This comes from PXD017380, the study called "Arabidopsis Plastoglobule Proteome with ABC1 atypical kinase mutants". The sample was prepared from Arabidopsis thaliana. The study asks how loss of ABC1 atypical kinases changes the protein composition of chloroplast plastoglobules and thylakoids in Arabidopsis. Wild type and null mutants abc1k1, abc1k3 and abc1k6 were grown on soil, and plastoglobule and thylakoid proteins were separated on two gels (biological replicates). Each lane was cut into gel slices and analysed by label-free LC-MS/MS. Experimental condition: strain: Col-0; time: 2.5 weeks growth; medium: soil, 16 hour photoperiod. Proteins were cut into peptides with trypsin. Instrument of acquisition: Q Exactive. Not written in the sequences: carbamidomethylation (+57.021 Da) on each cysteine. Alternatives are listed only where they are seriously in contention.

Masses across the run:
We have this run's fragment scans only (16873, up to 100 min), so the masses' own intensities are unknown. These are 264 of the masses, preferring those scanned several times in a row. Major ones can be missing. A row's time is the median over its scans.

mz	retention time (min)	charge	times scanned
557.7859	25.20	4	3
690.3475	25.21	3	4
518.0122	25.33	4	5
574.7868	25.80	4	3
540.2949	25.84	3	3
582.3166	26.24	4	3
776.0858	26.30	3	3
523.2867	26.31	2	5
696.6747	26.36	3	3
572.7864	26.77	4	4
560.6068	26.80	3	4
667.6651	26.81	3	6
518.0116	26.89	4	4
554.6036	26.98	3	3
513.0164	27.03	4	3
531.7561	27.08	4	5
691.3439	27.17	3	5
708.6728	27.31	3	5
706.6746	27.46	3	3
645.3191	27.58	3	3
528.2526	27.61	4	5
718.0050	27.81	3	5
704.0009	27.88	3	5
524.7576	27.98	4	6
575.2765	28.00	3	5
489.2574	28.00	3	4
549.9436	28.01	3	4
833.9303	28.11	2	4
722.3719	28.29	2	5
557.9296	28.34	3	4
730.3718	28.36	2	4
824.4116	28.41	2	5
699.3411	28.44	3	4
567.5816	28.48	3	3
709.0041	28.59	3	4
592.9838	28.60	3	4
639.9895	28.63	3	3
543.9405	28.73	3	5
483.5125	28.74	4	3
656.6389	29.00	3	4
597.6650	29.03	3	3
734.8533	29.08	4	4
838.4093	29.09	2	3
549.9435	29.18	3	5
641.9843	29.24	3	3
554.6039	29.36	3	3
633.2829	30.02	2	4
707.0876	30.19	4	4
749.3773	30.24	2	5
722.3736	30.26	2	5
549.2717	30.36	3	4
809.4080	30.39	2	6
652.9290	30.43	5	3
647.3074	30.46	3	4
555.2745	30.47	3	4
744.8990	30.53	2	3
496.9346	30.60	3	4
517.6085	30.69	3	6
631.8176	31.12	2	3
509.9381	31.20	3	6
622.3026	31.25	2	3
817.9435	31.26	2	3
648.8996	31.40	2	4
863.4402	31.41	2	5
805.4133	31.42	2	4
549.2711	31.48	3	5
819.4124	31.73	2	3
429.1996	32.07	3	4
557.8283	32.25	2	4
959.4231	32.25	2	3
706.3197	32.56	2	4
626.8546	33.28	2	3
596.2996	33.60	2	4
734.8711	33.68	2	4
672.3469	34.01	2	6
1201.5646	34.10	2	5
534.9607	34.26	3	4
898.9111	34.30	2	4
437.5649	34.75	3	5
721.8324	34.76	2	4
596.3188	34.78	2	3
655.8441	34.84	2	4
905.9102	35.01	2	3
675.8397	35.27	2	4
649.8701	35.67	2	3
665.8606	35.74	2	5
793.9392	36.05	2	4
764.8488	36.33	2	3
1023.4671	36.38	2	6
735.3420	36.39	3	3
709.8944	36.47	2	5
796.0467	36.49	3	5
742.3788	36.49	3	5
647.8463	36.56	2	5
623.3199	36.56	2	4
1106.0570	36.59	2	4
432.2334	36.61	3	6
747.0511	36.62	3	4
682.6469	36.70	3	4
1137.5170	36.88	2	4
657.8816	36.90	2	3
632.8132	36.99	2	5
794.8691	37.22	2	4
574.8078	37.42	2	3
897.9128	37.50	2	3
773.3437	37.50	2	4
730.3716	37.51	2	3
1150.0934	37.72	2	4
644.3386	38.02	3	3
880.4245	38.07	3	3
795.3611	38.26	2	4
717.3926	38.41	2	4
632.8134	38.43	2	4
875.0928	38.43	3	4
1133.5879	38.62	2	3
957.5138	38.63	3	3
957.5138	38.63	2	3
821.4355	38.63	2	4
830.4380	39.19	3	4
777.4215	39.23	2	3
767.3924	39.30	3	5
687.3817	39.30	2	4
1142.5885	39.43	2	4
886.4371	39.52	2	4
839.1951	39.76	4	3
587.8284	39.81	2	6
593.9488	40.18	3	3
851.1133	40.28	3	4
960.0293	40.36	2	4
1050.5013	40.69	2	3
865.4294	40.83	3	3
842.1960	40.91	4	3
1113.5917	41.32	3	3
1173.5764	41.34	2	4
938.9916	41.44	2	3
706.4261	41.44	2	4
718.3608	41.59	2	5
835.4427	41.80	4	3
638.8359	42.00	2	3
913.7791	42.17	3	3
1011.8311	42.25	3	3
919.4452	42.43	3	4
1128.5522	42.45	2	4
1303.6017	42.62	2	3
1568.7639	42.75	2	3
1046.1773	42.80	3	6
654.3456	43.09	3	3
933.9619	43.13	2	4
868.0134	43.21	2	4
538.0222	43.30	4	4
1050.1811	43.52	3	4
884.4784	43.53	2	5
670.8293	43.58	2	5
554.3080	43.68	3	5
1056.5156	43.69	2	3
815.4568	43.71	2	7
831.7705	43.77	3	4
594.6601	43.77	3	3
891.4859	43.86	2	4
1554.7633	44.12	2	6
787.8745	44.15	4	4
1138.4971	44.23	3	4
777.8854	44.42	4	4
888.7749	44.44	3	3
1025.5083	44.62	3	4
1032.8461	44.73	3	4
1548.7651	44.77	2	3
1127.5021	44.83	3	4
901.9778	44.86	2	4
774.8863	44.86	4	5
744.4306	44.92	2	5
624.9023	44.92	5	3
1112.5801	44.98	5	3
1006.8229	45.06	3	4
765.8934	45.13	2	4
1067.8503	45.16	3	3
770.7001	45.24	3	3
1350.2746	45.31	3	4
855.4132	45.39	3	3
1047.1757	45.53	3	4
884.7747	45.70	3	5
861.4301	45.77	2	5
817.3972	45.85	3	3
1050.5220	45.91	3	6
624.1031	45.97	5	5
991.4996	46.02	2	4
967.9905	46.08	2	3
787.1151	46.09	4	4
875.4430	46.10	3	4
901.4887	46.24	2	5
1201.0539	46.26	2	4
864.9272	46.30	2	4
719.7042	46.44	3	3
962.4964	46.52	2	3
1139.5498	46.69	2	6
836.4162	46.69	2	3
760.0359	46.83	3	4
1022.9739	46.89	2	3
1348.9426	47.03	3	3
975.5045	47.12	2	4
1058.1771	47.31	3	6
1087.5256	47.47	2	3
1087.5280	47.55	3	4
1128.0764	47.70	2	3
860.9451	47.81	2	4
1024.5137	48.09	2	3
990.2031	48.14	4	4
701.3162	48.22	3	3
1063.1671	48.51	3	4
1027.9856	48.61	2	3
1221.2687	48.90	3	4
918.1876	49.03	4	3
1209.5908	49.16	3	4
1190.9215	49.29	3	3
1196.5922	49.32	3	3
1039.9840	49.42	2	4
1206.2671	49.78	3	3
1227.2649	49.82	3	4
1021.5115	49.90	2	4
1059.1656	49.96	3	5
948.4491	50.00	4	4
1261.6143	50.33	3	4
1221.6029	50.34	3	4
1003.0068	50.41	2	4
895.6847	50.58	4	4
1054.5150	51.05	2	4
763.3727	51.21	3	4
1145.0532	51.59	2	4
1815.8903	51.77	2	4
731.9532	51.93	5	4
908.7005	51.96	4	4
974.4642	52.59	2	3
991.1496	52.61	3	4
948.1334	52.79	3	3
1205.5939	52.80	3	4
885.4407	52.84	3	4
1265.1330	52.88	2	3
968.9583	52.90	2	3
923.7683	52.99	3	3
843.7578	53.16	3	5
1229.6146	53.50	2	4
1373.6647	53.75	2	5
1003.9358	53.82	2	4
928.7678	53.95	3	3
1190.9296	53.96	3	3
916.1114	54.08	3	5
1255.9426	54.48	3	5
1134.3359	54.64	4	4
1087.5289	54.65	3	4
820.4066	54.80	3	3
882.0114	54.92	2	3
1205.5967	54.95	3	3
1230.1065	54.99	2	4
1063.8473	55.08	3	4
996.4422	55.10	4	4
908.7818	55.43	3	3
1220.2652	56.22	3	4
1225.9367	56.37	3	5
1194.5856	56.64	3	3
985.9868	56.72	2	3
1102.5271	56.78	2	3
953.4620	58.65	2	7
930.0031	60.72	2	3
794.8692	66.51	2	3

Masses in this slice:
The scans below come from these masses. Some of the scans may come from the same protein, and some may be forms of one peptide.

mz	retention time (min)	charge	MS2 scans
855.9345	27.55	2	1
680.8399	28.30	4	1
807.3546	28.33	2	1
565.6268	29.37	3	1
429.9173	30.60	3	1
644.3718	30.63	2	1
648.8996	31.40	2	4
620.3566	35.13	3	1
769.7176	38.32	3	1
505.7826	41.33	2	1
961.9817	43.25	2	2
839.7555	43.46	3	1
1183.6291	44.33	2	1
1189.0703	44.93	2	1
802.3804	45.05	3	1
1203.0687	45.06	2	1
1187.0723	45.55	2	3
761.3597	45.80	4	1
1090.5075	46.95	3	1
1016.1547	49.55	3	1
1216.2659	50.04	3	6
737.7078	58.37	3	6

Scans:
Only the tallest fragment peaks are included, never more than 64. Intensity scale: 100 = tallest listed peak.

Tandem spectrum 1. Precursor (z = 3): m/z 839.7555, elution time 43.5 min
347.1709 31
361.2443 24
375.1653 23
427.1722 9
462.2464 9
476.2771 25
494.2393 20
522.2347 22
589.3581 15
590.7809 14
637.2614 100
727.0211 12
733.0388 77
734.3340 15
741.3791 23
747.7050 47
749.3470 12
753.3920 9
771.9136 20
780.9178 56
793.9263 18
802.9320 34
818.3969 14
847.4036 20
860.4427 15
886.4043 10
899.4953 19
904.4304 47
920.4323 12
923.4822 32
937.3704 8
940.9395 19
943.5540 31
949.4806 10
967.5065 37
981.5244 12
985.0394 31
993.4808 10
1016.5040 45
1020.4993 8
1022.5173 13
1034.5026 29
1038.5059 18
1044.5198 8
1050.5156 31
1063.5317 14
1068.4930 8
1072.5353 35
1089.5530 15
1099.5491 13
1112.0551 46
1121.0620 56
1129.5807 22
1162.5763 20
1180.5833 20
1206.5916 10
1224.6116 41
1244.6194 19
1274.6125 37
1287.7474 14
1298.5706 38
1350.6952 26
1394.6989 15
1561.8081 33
Ion assignments:
361.2443,y3+ +TLK
476.2771,y4+ +D
589.3581,y5+ +L
967.5065,y8+ +PE(+23.96)K
1224.6116,y11+ +AAD
1394.6989,y13+ +GL
802.9320,y15++ +PL
860.4427,y16++ +D
1072.5353,y20++
1121.0620,y21++ +P
747.7050,y21+++
1180.5833,b11+
1206.5916,y11-H2O+
793.9263,y15-H2O++
1063.5317,y20-H2O++
1112.0551,y21-H2O++
1162.5763,b11-H2O+
375.1653,int. YPGG
522.2347,int. PGGYF
637.2614,int. PGGYFD
Best candidate: IYPGGYFDPLGLAADPEKLDTLK and an aluminium ion in place of three protons (+23.958 Da), position not fixed by the fragments
How sure: high

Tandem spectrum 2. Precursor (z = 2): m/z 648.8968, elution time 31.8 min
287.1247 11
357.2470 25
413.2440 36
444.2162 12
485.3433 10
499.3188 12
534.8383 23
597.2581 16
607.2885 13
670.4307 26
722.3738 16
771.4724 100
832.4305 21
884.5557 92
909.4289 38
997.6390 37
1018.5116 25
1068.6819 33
Ion assignments:
357.2470,y3+ +PIK
485.3433,y4+ +K
670.4307,y6+ +GQ
771.4724,y7+ +T
884.5557,y8+ +I
997.6390,y9+ +L
499.3188,y9++
1068.6819,y10+ +A
534.8383,y10++
413.2440,b4+
Best candidate: DIALITGQKPIK
How sure: very high

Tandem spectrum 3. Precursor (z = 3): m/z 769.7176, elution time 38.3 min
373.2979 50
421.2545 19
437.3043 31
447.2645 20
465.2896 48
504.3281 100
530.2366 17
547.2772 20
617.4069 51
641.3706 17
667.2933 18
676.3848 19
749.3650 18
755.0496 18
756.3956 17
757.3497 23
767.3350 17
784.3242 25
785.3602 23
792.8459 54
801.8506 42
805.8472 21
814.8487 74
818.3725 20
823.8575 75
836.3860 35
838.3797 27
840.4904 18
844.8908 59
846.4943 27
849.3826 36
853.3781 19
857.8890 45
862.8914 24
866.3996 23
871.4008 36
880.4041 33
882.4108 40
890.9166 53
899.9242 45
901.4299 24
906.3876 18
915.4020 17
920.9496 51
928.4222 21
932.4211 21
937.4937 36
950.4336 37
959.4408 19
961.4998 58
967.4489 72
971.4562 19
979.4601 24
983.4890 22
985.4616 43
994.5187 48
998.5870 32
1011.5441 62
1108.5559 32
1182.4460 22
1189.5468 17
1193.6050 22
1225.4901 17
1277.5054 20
Ion assignments:
504.3281,y4+
617.4069,y5+ +I
756.3956,y6+ +D(+23.96)
985.4616,y8+ +DN
465.2896,b4+
676.3848,b6+ +PN
937.4937,b8+ +FN
994.5187,b9+ +G
1108.5559,b10+ +N
967.4489,y8-H2O+
447.2645,b4-H2O+
959.4408,b17-NH3++
530.2366,int. PNFNG
Best candidate: IITHPNFNGNTLDNDIMLIK, carrying an aluminium ion in place of three protons (+23.958 Da) at an undetermined site
How sure: low

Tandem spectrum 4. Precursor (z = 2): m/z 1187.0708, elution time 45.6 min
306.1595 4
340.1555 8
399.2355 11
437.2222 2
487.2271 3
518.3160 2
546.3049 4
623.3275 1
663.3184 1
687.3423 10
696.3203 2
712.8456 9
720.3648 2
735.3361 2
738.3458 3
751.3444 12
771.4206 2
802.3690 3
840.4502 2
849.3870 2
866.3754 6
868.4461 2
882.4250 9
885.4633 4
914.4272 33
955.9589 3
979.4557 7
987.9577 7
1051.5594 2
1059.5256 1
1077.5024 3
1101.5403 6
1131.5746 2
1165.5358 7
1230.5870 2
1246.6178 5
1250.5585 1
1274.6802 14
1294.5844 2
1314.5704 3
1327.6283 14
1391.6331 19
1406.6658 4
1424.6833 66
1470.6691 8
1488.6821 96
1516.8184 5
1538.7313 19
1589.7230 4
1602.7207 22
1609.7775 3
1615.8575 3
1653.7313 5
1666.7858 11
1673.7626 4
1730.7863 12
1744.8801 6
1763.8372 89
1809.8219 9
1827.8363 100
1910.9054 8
Ion assignments:
751.3444,y7+
866.3754,y8+ +D
979.4557,y9+ +L
1165.5358,y10+ +W
1294.5844,y11+ +E
1391.6331,y12+ +P
696.3203,y12++
1488.6821,y13+ +P
1602.7207,y14+ +N
1673.7626,y15+ +A
1730.7863,y16+ +G
1827.8363,y17+ +P
914.4272,y17++
987.9577,y18++ +F
399.2355,b3+ +LVW
546.3049,b4+ +F
771.4206,b7+ +PGA
885.4633,b8+ +N
687.3423,y7-CH4SO+
802.3690,y8-CH4SO+
1101.5403,y10-CH4SO+
1230.5870,y11-CH4SO+
1327.6283,y12-CH4SO+
1424.6833,y13-CH4SO+
1470.6691,y13-H2O+
1538.7313,y14-CH4SO+
1666.7858,y16-CH4SO+
1763.8372,y17-CH4SO+
1809.8219,y17-H2O+
882.4250,y17-CH4SO++
1910.9054,y18-CH4SO+
955.9589,y18-CH4SO++
868.4461,b8-NH3+
518.3160,a4+
738.3458,int. PPEWLD
Best candidate: LVWFPGANPPEWLDGSM(+15.99)IGDR
How sure: very high

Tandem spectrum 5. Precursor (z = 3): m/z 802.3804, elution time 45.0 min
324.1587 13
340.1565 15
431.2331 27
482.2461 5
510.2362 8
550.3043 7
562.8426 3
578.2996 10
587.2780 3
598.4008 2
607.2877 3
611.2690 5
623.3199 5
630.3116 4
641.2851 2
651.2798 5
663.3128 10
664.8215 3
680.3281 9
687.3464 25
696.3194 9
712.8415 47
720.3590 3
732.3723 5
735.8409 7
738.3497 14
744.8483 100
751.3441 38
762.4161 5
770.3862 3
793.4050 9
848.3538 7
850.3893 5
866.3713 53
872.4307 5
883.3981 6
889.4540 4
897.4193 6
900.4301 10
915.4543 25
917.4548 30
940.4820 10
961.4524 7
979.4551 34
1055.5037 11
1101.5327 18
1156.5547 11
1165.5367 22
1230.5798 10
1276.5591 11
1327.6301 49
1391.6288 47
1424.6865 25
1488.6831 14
Relative to scan 4, the neutral mass is about 31.99 Da heavier. Shared peaks include that scan's y7+, y8+, y9+, y10+, y12+, y12++ and y13+. Shifted by that mass: that scan's b3+ to 431.2331, b4+ to 578.2996, b8+ to 917.4548.
Ion assignments:
607.2877,y5+
751.3441,y7+ +GS
866.3713,y8+ +D
979.4551,y9+ +L
1165.5367,y10+ +W
1391.6288,y12+ +PE
696.3194,y12++
1488.6831,y13+ +P
744.8483,y13++
431.2331,b3+ +LVW(+31.99)
578.2996,b4+ +F
732.3723,b6+ +PG
917.4548,b8+ +AN
687.3464,y7-CH4SO+
848.3538,y8-H2O+
915.4543,y9-CH4SO+
961.4524,y9-H2O+
1101.5327,y10-CH4SO+
1230.5798,y11-CH4SO+
1276.5591,y11-H2O+
1327.6301,y12-CH4SO+
1424.6865,y13-CH4SO+
712.8415,y13-CH4SO++
735.8409,y13-H2O++
900.4301,b8-NH3+
550.3043,a4+
889.4540,a8+
324.1587,int. PPE
510.2362,int. PPEW
623.3199,int. PPEWL
738.3497,int. PPEWLD
Best candidate: LVW(+31.99)FPGANPPEWLDGSM(+15.99)IGDR
How sure: high

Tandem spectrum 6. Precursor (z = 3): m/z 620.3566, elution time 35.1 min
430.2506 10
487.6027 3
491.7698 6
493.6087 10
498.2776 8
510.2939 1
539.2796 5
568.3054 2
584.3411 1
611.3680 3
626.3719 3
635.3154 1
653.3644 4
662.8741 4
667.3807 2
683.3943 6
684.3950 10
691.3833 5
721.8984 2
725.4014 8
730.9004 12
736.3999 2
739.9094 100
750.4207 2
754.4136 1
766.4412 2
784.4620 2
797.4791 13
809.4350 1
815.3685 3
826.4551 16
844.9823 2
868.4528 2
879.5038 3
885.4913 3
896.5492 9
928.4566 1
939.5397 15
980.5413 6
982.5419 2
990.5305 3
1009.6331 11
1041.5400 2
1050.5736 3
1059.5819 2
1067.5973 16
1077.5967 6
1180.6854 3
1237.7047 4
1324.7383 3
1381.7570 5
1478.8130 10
Ion assignments:
498.2776,y4+
611.3680,y5+ +I
725.4014,y6+ +N
826.4551,y7+ +T
939.5397,y8+ +L
1067.5973,y9+ +Q
1180.6854,y10+ +L
1237.7047,y11+ +G
1324.7383,y12+ +S
662.8741,y12++
1381.7570,y13+ +G
691.3833,y13++
1478.8130,y14+ +P
739.9094,y14++
844.9823,y16++ +PI
809.4350,y7-NH3+
1050.5736,y9-NH3+
730.9004,y14-H2O++
Best candidate: AVPIPGSGLQLTNISHVR
How sure: very high

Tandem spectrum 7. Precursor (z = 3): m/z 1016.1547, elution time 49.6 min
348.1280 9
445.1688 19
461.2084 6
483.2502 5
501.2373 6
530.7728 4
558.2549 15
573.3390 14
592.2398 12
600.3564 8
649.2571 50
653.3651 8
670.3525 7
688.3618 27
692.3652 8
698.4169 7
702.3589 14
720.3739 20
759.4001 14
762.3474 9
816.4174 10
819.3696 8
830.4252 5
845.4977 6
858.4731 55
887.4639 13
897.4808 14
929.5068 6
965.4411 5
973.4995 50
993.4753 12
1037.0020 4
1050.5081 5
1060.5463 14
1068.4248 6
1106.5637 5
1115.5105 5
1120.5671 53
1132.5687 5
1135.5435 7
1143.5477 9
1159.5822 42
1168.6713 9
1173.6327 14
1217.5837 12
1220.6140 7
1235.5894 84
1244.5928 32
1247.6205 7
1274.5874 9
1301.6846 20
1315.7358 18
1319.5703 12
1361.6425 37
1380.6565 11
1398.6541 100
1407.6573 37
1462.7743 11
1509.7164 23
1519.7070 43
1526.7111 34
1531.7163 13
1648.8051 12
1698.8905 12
Ion assignments:
573.3390,y5+
688.3618,y6+ +D
858.4731,y8+ +GL
973.4995,y9+ +D
1120.5671,y10+ +F
1235.5894,y11+ +D
1398.6541,y12+ +Y
1526.7111,y13+ +Q
1050.5081,y18++
445.1688,b4+
592.2398,b5+ +F
649.2571,b6+ +G
762.3474,b7+ +L
819.3696,b8+ +G
1244.5928,b12+
1407.6573,b13+ +Y
1648.8051,b15+ +LQ
670.3525,y6-H2O+
1217.5837,y11-H2O+
1380.6565,y12-H2O+
993.4753,y17-NH3++
Best candidate: (+27.99)-GFDPFGLGKPAEYLQYDFDGLDQNLAK
How sure: high

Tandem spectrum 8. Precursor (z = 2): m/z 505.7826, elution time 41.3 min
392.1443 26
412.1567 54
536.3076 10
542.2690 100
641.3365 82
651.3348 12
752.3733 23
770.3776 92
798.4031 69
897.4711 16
Ion assignments:
536.3076,y4+
651.3348,y5+ +D
798.4031,y6+ +F
897.4711,y7+ +V
392.1443,int. FDE
Best candidate: LVFDEIFK
How sure: very high

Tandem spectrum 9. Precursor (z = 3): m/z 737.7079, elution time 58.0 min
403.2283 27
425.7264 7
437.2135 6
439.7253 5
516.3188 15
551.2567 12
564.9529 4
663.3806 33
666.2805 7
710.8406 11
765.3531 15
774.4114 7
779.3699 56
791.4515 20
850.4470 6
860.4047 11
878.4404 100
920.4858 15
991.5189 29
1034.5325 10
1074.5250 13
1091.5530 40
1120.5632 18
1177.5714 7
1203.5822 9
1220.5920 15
Ion assignments:
403.2283,y4+
516.3188,y5+ +I
663.3806,y6+ +F
791.4515,y7+ +Q
920.4858,y8+ +E
1034.5325,y9+ +N
1091.5530,y10+ +G
1220.5920,y11+ +E
437.2135,b4+
551.2567,b5+ +N
779.3699,b7+ +ID
878.4404,b8+ +V
439.7253,b8++
991.5189,b9+ +L
1120.5632,b10+ +E
1177.5714,b11+ +G
710.8406,b13++ +NE
774.4114,y7-NH3+
1074.5250,y10-NH3+
1203.5822,y11-NH3+
850.4470,a8+
Best candidate: LGEHNIDVLEGNEQFINAAK
How sure: very high

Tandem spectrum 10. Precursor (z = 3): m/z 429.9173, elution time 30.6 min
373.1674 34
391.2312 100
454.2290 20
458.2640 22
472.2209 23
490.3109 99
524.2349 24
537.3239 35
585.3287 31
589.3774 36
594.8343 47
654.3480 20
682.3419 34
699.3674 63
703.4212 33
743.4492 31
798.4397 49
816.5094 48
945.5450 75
Ion assignments:
391.2312,y3+ +MIK
490.3109,y4+ +V
589.3774,y5+ +V
703.4212,y6+ +N
816.5094,y7+ +L
945.5450,y8+ +E
537.3239,y9++ +K
594.8343,y10++ +D
585.3287,b5+
699.3674,b6+ +N
798.4397,b7+ +V
454.2290,b4-H2O+
682.3419,b6-NH3+
Best candidate: VDKELNVVMIK
How sure: very high

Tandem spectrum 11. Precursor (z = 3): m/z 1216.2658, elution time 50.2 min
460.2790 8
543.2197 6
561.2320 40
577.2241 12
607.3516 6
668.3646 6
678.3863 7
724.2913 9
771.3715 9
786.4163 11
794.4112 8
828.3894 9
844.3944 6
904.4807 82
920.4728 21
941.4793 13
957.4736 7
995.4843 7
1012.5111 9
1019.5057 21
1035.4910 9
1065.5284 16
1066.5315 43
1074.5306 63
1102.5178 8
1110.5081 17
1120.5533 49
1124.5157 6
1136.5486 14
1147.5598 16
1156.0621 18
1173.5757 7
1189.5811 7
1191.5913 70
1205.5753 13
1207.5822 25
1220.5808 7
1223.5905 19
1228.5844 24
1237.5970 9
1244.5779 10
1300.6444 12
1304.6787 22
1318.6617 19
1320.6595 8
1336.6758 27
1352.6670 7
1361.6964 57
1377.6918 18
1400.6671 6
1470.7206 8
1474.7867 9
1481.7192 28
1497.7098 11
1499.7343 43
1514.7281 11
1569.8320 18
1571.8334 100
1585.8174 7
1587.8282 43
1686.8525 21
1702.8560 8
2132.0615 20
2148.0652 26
Ion assignments: no ion series assigned
Best candidate: no confident match

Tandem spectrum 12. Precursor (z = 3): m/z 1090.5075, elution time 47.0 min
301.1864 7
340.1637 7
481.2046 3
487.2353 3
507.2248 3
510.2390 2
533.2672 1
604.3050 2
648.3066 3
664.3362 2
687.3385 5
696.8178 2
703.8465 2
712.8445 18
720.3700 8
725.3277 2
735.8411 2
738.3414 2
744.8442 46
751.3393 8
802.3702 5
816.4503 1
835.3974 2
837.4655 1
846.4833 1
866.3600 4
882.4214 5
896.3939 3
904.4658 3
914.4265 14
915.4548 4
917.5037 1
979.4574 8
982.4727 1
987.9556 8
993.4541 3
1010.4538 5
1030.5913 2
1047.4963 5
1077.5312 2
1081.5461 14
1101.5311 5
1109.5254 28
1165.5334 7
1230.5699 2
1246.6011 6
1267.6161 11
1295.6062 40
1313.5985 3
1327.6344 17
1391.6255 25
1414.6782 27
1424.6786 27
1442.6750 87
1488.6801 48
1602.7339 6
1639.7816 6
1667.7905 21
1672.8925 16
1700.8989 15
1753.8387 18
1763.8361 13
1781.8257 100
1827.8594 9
Compared with scan 4, the neutral mass is about 896.37 Da heavier. Shared peaks include scan 4's y9+, y10+, y12+, y13+, y14+, y17+, y17++ and y18++. Shifted by that mass: that scan's b3+ to 1295.6062 (b11+ here), b4+ to 1442.6750 (b12+ here), b7+ to 1667.7905 (b15+ here), b8+ to 1781.8257 (b16+ here).
Ion assignments:
751.3393,y7+
866.3600,y8+ +D
979.4574,y9+ +L
1165.5334,y10+ +W
1391.6255,y12+ +PE
1488.6801,y13+ +P
744.8442,y13++
1602.7339,y14+ +N
1827.8594,y17+ +PGA
914.4265,y17++
987.9556,y18++ +F
1010.4538,b9+
1109.5254,b10+ +V
1295.6062,b11+ +W
648.3066,b11++
1442.6750,b12+ +F
1667.7905,b15+ +PGA
1781.8257,b16+ +N
802.3702,y8-CH4SO+
915.4548,y9-CH4SO+
1101.5311,y10-CH4SO+
1230.5699,y11-CH4SO+
1327.6344,y12-CH4SO+
735.8411,y13-H2O++
1424.6786,b12-H2O+
712.8445,b12-H2O++
1763.8361,b16-H2O+
882.4214,b16-H2O++
1267.6161,a11+
1414.6782,a12+
1639.7816,a15+
1753.8387,a16+
340.1637,int. PGAN
510.2390,int. PPEW
Best candidate: (-17.03)-QVQDDGDRLVWFPGANPPEWLDGSM(+15.99)IGDR
How sure: high

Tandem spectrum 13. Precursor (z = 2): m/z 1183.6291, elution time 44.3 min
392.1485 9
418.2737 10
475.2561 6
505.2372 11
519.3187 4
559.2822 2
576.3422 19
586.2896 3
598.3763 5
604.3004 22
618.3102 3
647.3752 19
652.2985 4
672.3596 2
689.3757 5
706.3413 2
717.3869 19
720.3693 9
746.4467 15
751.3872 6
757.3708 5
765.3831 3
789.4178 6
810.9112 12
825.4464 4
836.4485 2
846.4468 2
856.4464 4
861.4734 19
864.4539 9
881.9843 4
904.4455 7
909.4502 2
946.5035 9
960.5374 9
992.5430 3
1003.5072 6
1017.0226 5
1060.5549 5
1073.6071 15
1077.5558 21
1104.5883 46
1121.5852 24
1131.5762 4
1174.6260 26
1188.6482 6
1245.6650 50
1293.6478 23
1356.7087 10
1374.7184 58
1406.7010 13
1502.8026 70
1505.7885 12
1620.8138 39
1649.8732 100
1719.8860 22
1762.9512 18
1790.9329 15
Ion assignments:
418.2737,y4+
519.3187,y5+ +T
576.3422,y6+ +G
647.3752,y7+ +A
746.4467,y8+ +V
861.4734,y9+ +D
960.5374,y10+ +V
1073.6071,y11+ +L
1188.6482,y12+ +D
1245.6650,y13+ +G
1374.7184,y14+ +E
1502.8026,y15+ +K
1649.8732,y16+ +F
825.4464,y16++
1762.9512,y17+ +I
881.9843,y17++
946.5035,y18++ +E
1077.5558,y20++ +FD
475.2561,b4+
604.3004,b5+ +E
717.3869,b6+ +I
864.4539,b7+ +F
992.5430,b8+ +K
1121.5852,b9+ +E
1293.6478,b11+ +GD
1406.7010,b12+ +L
1505.7885,b13+ +V
1620.8138,b14+ +D
810.9112,b14++
1719.8860,b15+ +V
1790.9329,b16+ +A
1356.7087,y14-H2O+
586.2896,b5-H2O+
846.4468,b7-H2O+
1017.0226,b19-NH3++
1174.6260,precursor-H2O++
392.1485,int. FDE
Best candidate: LVFDEIFKEGDLVDVAGTTIGK
How sure: very high

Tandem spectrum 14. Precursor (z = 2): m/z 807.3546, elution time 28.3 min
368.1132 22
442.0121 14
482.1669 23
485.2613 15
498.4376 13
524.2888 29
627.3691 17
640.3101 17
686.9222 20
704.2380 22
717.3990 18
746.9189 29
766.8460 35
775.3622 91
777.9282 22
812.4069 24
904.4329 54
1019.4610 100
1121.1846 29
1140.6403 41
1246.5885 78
Ion assignments:
524.2888,y4+
904.4329,y7+ +QHD
1019.4610,y8+ +D
1246.5885,y10+ +NI
775.3622,precursor-CH4SO++
Best candidate: M(+15.99)GYNIDQHDYSVR
How sure: high

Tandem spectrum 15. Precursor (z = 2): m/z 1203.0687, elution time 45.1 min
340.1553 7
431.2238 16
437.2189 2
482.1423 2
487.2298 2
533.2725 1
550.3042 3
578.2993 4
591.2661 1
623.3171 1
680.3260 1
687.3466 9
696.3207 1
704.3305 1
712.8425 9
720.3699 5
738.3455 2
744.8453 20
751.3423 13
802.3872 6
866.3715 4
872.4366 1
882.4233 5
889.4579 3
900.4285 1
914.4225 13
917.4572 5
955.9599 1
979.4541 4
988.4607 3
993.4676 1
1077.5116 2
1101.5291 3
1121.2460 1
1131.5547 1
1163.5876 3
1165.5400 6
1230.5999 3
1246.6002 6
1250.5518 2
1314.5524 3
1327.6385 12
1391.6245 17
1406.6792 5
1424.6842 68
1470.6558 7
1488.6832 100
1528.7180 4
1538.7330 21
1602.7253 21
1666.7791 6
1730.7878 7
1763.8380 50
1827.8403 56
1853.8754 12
Same neutral mass as scan 5, at another charge and at about the same time. The peaks in common include that scan's y7+, y8+, y9+, y10+, y12+, y12++, y13+ and y13++.
Ion assignments:
751.3423,y7+
866.3715,y8+ +D
979.4541,y9+ +L
1165.5400,y10+ +W
1391.6245,y12+ +PE
696.3207,y12++
1488.6832,y13+ +P
744.8453,y13++
1602.7253,y14+ +N
1730.7878,y16+ +GA
1827.8403,y17+ +P
914.4225,y17++
578.2993,b4+
917.4572,b8+
687.3466,y7-CH4SO+
1101.5291,y10-CH4SO+
1327.6385,y12-CH4SO+
1424.6842,y13-CH4SO+
712.8425,y13-CH4SO++
1538.7330,y14-CH4SO+
1666.7791,y16-CH4SO+
1763.8380,y17-CH4SO+
882.4233,y17-CH4SO++
900.4285,b8-NH3+
550.3042,a4+
889.4579,a8+
437.2189,int. PGANP
623.3171,int. PPEWL
738.3455,int. PPEWLD
Best candidate: LVW(+31.99)FPGANPPEWLDGSM(+15.99)IGDR
How sure: high

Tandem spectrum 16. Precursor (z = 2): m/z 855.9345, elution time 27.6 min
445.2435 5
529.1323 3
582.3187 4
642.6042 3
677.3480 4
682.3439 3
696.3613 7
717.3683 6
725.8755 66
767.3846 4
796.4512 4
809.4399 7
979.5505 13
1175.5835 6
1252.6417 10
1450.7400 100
Ion assignments:
582.3187,y5+
696.3613,y6+ +N
809.4399,y7+ +L
979.5505,y9+ +GI
1252.6417,y12+ +GSE
677.3480,y13++ +T
1450.7400,y14+ +P
725.8755,y14++
717.3683,y14-NH3++
Best candidate: IM(+15.99)PTGSEGILNHGNVR
How sure: very high

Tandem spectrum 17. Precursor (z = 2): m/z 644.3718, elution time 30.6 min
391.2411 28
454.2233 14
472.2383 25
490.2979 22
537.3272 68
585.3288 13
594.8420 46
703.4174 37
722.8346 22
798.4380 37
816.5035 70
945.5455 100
The same neutral mass as scan 10, in a different charge state and at about the same time. Shared peaks include scan 10's b5+, b7+, y3+, y6+, y7+, y8+, y9++ and y10++.
Ion assignments:
391.2411,y3+ +MIK
490.2979,y4+ +V
703.4174,y6+ +NV
816.5035,y7+ +L
945.5455,y8+ +E
537.3272,y9++ +K
594.8420,y10++ +D
472.2383,b4+
585.3288,b5+ +L
798.4380,b7+ +NV
454.2233,b4-H2O+
Best candidate: VDKELNVVMIK
How sure: very high

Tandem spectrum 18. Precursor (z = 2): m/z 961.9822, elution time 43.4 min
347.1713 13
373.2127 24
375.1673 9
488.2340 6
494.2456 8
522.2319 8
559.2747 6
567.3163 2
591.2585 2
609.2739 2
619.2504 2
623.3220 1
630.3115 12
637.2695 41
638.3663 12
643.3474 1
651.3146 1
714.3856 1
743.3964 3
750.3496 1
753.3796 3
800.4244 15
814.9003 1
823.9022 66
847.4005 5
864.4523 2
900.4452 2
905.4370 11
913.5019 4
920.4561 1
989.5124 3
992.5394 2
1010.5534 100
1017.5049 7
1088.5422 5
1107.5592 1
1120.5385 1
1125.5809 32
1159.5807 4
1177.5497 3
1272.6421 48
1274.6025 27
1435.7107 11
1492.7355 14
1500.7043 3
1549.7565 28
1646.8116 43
Compared with scan 1, the neutral mass is about 594.29 Da lighter. Shifted by that mass, divided by the ion's charge: that scan's y8+ to 373.2127 (y3+ here), y11+ to 630.3115 (y6+ here), y21++ to 823.9022 (y16++ here).
Ion assignments:
373.2127,y3+ +PEK
488.2340,y4+ +D
559.2747,y5+ +A
630.3115,y6+ +A
743.3964,y7+ +L
800.4244,y8+ +G
913.5019,y9+ +L
1010.5534,y10+ +P
1125.5809,y11+ +D
1272.6421,y12+ +F
1492.7355,y14+ +GY
1549.7565,y15+ +G
1646.8116,y16+ +P
823.9022,y16++
905.4370,y17++ +Y
651.3146,b6+
1435.7107,b14+
992.5394,y10-H2O+
1107.5592,y11-H2O+
814.9003,y16-H2O++
623.3220,a6+
375.1673,int. YPGG
522.2319,int. PGGYF
Best candidate: IYPGGYFDPLGLAADPEK
How sure: very high

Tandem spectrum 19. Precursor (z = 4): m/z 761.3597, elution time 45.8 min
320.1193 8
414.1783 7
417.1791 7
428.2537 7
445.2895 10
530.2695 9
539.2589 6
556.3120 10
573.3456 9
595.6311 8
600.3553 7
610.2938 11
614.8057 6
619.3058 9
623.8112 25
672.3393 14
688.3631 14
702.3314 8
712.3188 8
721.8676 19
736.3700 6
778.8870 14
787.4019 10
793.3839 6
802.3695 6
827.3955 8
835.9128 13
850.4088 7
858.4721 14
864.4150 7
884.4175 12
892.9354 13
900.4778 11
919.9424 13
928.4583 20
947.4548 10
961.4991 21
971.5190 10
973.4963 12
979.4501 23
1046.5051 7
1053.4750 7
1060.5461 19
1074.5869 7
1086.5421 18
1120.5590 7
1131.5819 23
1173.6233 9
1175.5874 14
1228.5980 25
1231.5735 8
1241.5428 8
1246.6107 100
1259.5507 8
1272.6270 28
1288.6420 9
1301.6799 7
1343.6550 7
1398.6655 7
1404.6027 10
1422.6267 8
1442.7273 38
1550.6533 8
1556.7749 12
Ion assignments:
573.3456,y5+
688.3631,y6+ +D
858.4721,y8+ +GL
973.4963,y9+ +D
1120.5590,y10+ +F
1259.5507,y11+ +D(+23.96)
1422.6267,y12+ +Y
1550.6533,y13+ +Q
320.1193,b3+ +GFD
417.1791,b4+ +P
428.2537,y4-NH3+
556.3120,y5-NH3+
1241.5428,y11-H2O+
1404.6027,y12-H2O+
1053.4750,y18-H2O++
1231.5735,y22-NH3++
Best candidate: GFDPFGLGKPAEYLQYDFDGLDQNLAK with an aluminium ion in place of three protons (+23.958 Da); the site is not settled
How sure: low

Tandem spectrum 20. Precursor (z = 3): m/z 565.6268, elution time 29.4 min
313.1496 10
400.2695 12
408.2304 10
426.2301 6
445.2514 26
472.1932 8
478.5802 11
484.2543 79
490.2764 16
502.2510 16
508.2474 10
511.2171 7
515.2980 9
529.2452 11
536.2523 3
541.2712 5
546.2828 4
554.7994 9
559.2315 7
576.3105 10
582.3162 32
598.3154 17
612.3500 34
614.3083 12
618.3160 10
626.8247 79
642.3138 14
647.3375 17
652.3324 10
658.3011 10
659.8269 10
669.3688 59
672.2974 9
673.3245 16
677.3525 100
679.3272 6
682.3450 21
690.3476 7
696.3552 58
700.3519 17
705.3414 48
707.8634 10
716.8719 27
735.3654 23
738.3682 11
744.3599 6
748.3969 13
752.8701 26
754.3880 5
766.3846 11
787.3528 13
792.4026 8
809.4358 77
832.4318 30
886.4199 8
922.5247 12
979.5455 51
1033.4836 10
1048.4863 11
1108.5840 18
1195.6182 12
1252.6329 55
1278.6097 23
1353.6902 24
Compared with scan 16, this peptide measures about 16.00 Da lighter. Recurring here: scan 16's y5+, y6+, y7+, y9+, y12+ and y13++.
Ion assignments:
445.2514,y4+
582.3162,y5+ +H
696.3552,y6+ +N
809.4358,y7+ +L
922.5247,y8+ +I
979.5455,y9+ +G
490.2764,y9++
1108.5840,y10+ +E
554.7994,y10++
1195.6182,y11+ +S
598.3154,y11++
1252.6329,y12+ +G
626.8247,y12++
1353.6902,y13+ +T
677.3525,y13++
484.2543,y14+++ +P
679.3272,y6-NH3+
792.4026,y7-NH3+
546.2828,y10-NH3++
618.3160,y12-NH3++
716.8719,y14-H2O++
Best candidate: IMPTGSEGILNHGNVR
How sure: very high

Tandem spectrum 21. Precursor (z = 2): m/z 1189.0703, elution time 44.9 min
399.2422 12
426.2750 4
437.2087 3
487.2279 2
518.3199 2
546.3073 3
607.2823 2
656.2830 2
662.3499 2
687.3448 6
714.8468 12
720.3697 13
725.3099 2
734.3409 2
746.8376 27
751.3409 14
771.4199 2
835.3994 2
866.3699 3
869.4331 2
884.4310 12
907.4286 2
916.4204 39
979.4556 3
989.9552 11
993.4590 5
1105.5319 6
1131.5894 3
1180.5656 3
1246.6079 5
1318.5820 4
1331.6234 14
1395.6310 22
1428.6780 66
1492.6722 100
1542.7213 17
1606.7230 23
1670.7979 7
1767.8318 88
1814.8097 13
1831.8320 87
Ion assignments:
607.2823,y5+
751.3409,y7+ +GS
866.3699,y8+ +D
979.4556,y9+ +L
1395.6310,y12+ +PEW(+3.99)
1492.6722,y13+ +P
746.8376,y13++
1606.7230,y14+ +N
1831.8320,y17+ +PGA
916.4204,y17++
989.9552,y18++ +F
399.2422,b3+ +LVW
546.3073,b4+ +F
771.4199,b7+ +PGA
687.3448,y7-CH4SO+
1105.5319,y10-CH4SO+
1331.6234,y12-CH4SO+
1428.6780,y13-CH4SO+
714.8468,y13-CH4SO++
1542.7213,y14-CH4SO+
1767.8318,y17-CH4SO+
1814.8097,y17-NH3+
1180.5656,precursor-NH3++
Best candidate: LVWFPGANPPEW(+3.99)LDGSM(+15.99)IGDR
How sure: low

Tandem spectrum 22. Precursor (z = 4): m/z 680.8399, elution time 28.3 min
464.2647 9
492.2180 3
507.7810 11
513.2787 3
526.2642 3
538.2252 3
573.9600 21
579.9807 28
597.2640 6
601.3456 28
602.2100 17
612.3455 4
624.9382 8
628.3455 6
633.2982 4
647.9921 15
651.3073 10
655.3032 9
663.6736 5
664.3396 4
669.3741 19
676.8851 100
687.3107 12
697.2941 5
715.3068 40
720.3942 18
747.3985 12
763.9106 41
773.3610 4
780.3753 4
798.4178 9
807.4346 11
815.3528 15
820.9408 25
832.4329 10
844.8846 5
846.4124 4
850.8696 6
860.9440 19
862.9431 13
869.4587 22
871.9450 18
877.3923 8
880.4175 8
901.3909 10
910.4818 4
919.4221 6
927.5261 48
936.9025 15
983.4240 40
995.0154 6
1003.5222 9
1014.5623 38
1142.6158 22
Ion assignments:
927.5261,y8+
464.2647,y8++
1014.5623,y9+ +S
507.7810,y9++
1142.6158,y10+ +Q
628.3455,y11++ +I
676.8851,y12++ +P
720.3942,y13++ +S
763.9106,y14++ +S
820.9408,y15++ +N
869.4587,y16++ +P
579.9807,y16+++
1003.5222,y19++ +PGN
715.3068,b6+
983.4240,b9+ +PGN
492.2180,b9++
860.9440,y16-NH3++
995.0154,y19-NH3++
538.2252,b5-CH4SO+
651.3073,b6-CH4SO+
697.2941,b6-H2O+
919.4221,b9-CH4SO+
844.8846,b16-H2O++
687.3107,a6+
Best candidate: M(+15.99)TDTHIPGNPNSSPIQSPTKPESLR
How sure: high

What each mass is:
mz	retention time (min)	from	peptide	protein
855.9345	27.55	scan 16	IM(+15.99)PTGSEGILNHGNVR	LPAT1
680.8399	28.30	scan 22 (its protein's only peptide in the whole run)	M(+15.99)TDTHIPGNPNSSPIQSPTKPESLR	GK3 (rests on one peptide)
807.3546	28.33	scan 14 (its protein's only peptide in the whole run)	M(+15.99)GYNIDQHDYSVR	IF3-2 (or a close relative) (rests on one peptide)
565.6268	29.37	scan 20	IMPTGSEGILNHGNVR	LPAT1
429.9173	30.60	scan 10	VDKELNVVMIK	RPL3A
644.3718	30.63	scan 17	VDKELNVVMIK	RPL3A
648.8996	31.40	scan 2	DIALITGQKPIK	RPL5
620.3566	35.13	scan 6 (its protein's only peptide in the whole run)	AVPIPGSGLQLTNISHVR	CSP41A (rests on one peptide)
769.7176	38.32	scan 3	IITHPNFNGNTLDNDIMLIK plus an aluminium ion in place of three protons (+23.958 Da), site not determined (only a guess)	Trypsin (P00761) of Sus scrofa, a contaminant, if the peptide is right
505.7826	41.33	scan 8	LVFDEIFK	RPL3A
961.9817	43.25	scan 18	IYPGGYFDPLGLAADPEK	LHCB4.3
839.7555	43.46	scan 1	IYPGGYFDPLGLAADPEKLDTLK with an aluminium ion in place of three protons (+23.958 Da) (unlocalised)	LHCB4.3
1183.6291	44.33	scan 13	LVFDEIFKEGDLVDVAGTTIGK	RPL3A
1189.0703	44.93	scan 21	LVWFPGANPPEW(+3.99)LDGSM(+15.99)IGDR (only a guess)	LHCB4.3, if the peptide is right
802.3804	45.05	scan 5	LVW(+31.99)FPGANPPEWLDGSM(+15.99)IGDR	LHCB4.3
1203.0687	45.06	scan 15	LVW(+31.99)FPGANPPEWLDGSM(+15.99)IGDR	LHCB4.3
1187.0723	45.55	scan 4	LVWFPGANPPEWLDGSM(+15.99)IGDR	LHCB4.3
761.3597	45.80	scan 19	GFDPFGLGKPAEYLQYDFDGLDQNLAK and an aluminium ion in place of three protons (+23.958 Da), position not fixed by the fragments (only a guess)	LHCB4.3, if the peptide is right
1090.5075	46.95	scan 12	(-17.03)-QVQDDGDRLVWFPGANPPEWLDGSM(+15.99)IGDR	LHCB4.3
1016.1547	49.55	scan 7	(+27.99)-GFDPFGLGKPAEYLQYDFDGLDQNLAK	LHCB4.3
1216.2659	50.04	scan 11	not assigned	-
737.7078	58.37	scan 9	LGEHNIDVLEGNEQFINAAK	Trypsin (P00761) of Sus scrofa, a contaminant

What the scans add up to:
- Scans 1, 4, 5, 7, 12, 15 and 18: 5 peptides of Chlorophyll a-b binding protein CP29.3, chloroplastic (LHCB4.3, Q9S7W1). These scans cover residues 49-104 and 217-239 of its 276 residues. Scans 19 and 21 may belong here too.
- Scans 8, 10, 13 and 17: 3 peptides of Large ribosomal subunit protein uL3c (RPL3A, Q9SKX4). These scans cover residues 151-172 and 235-245 of its 271 residues.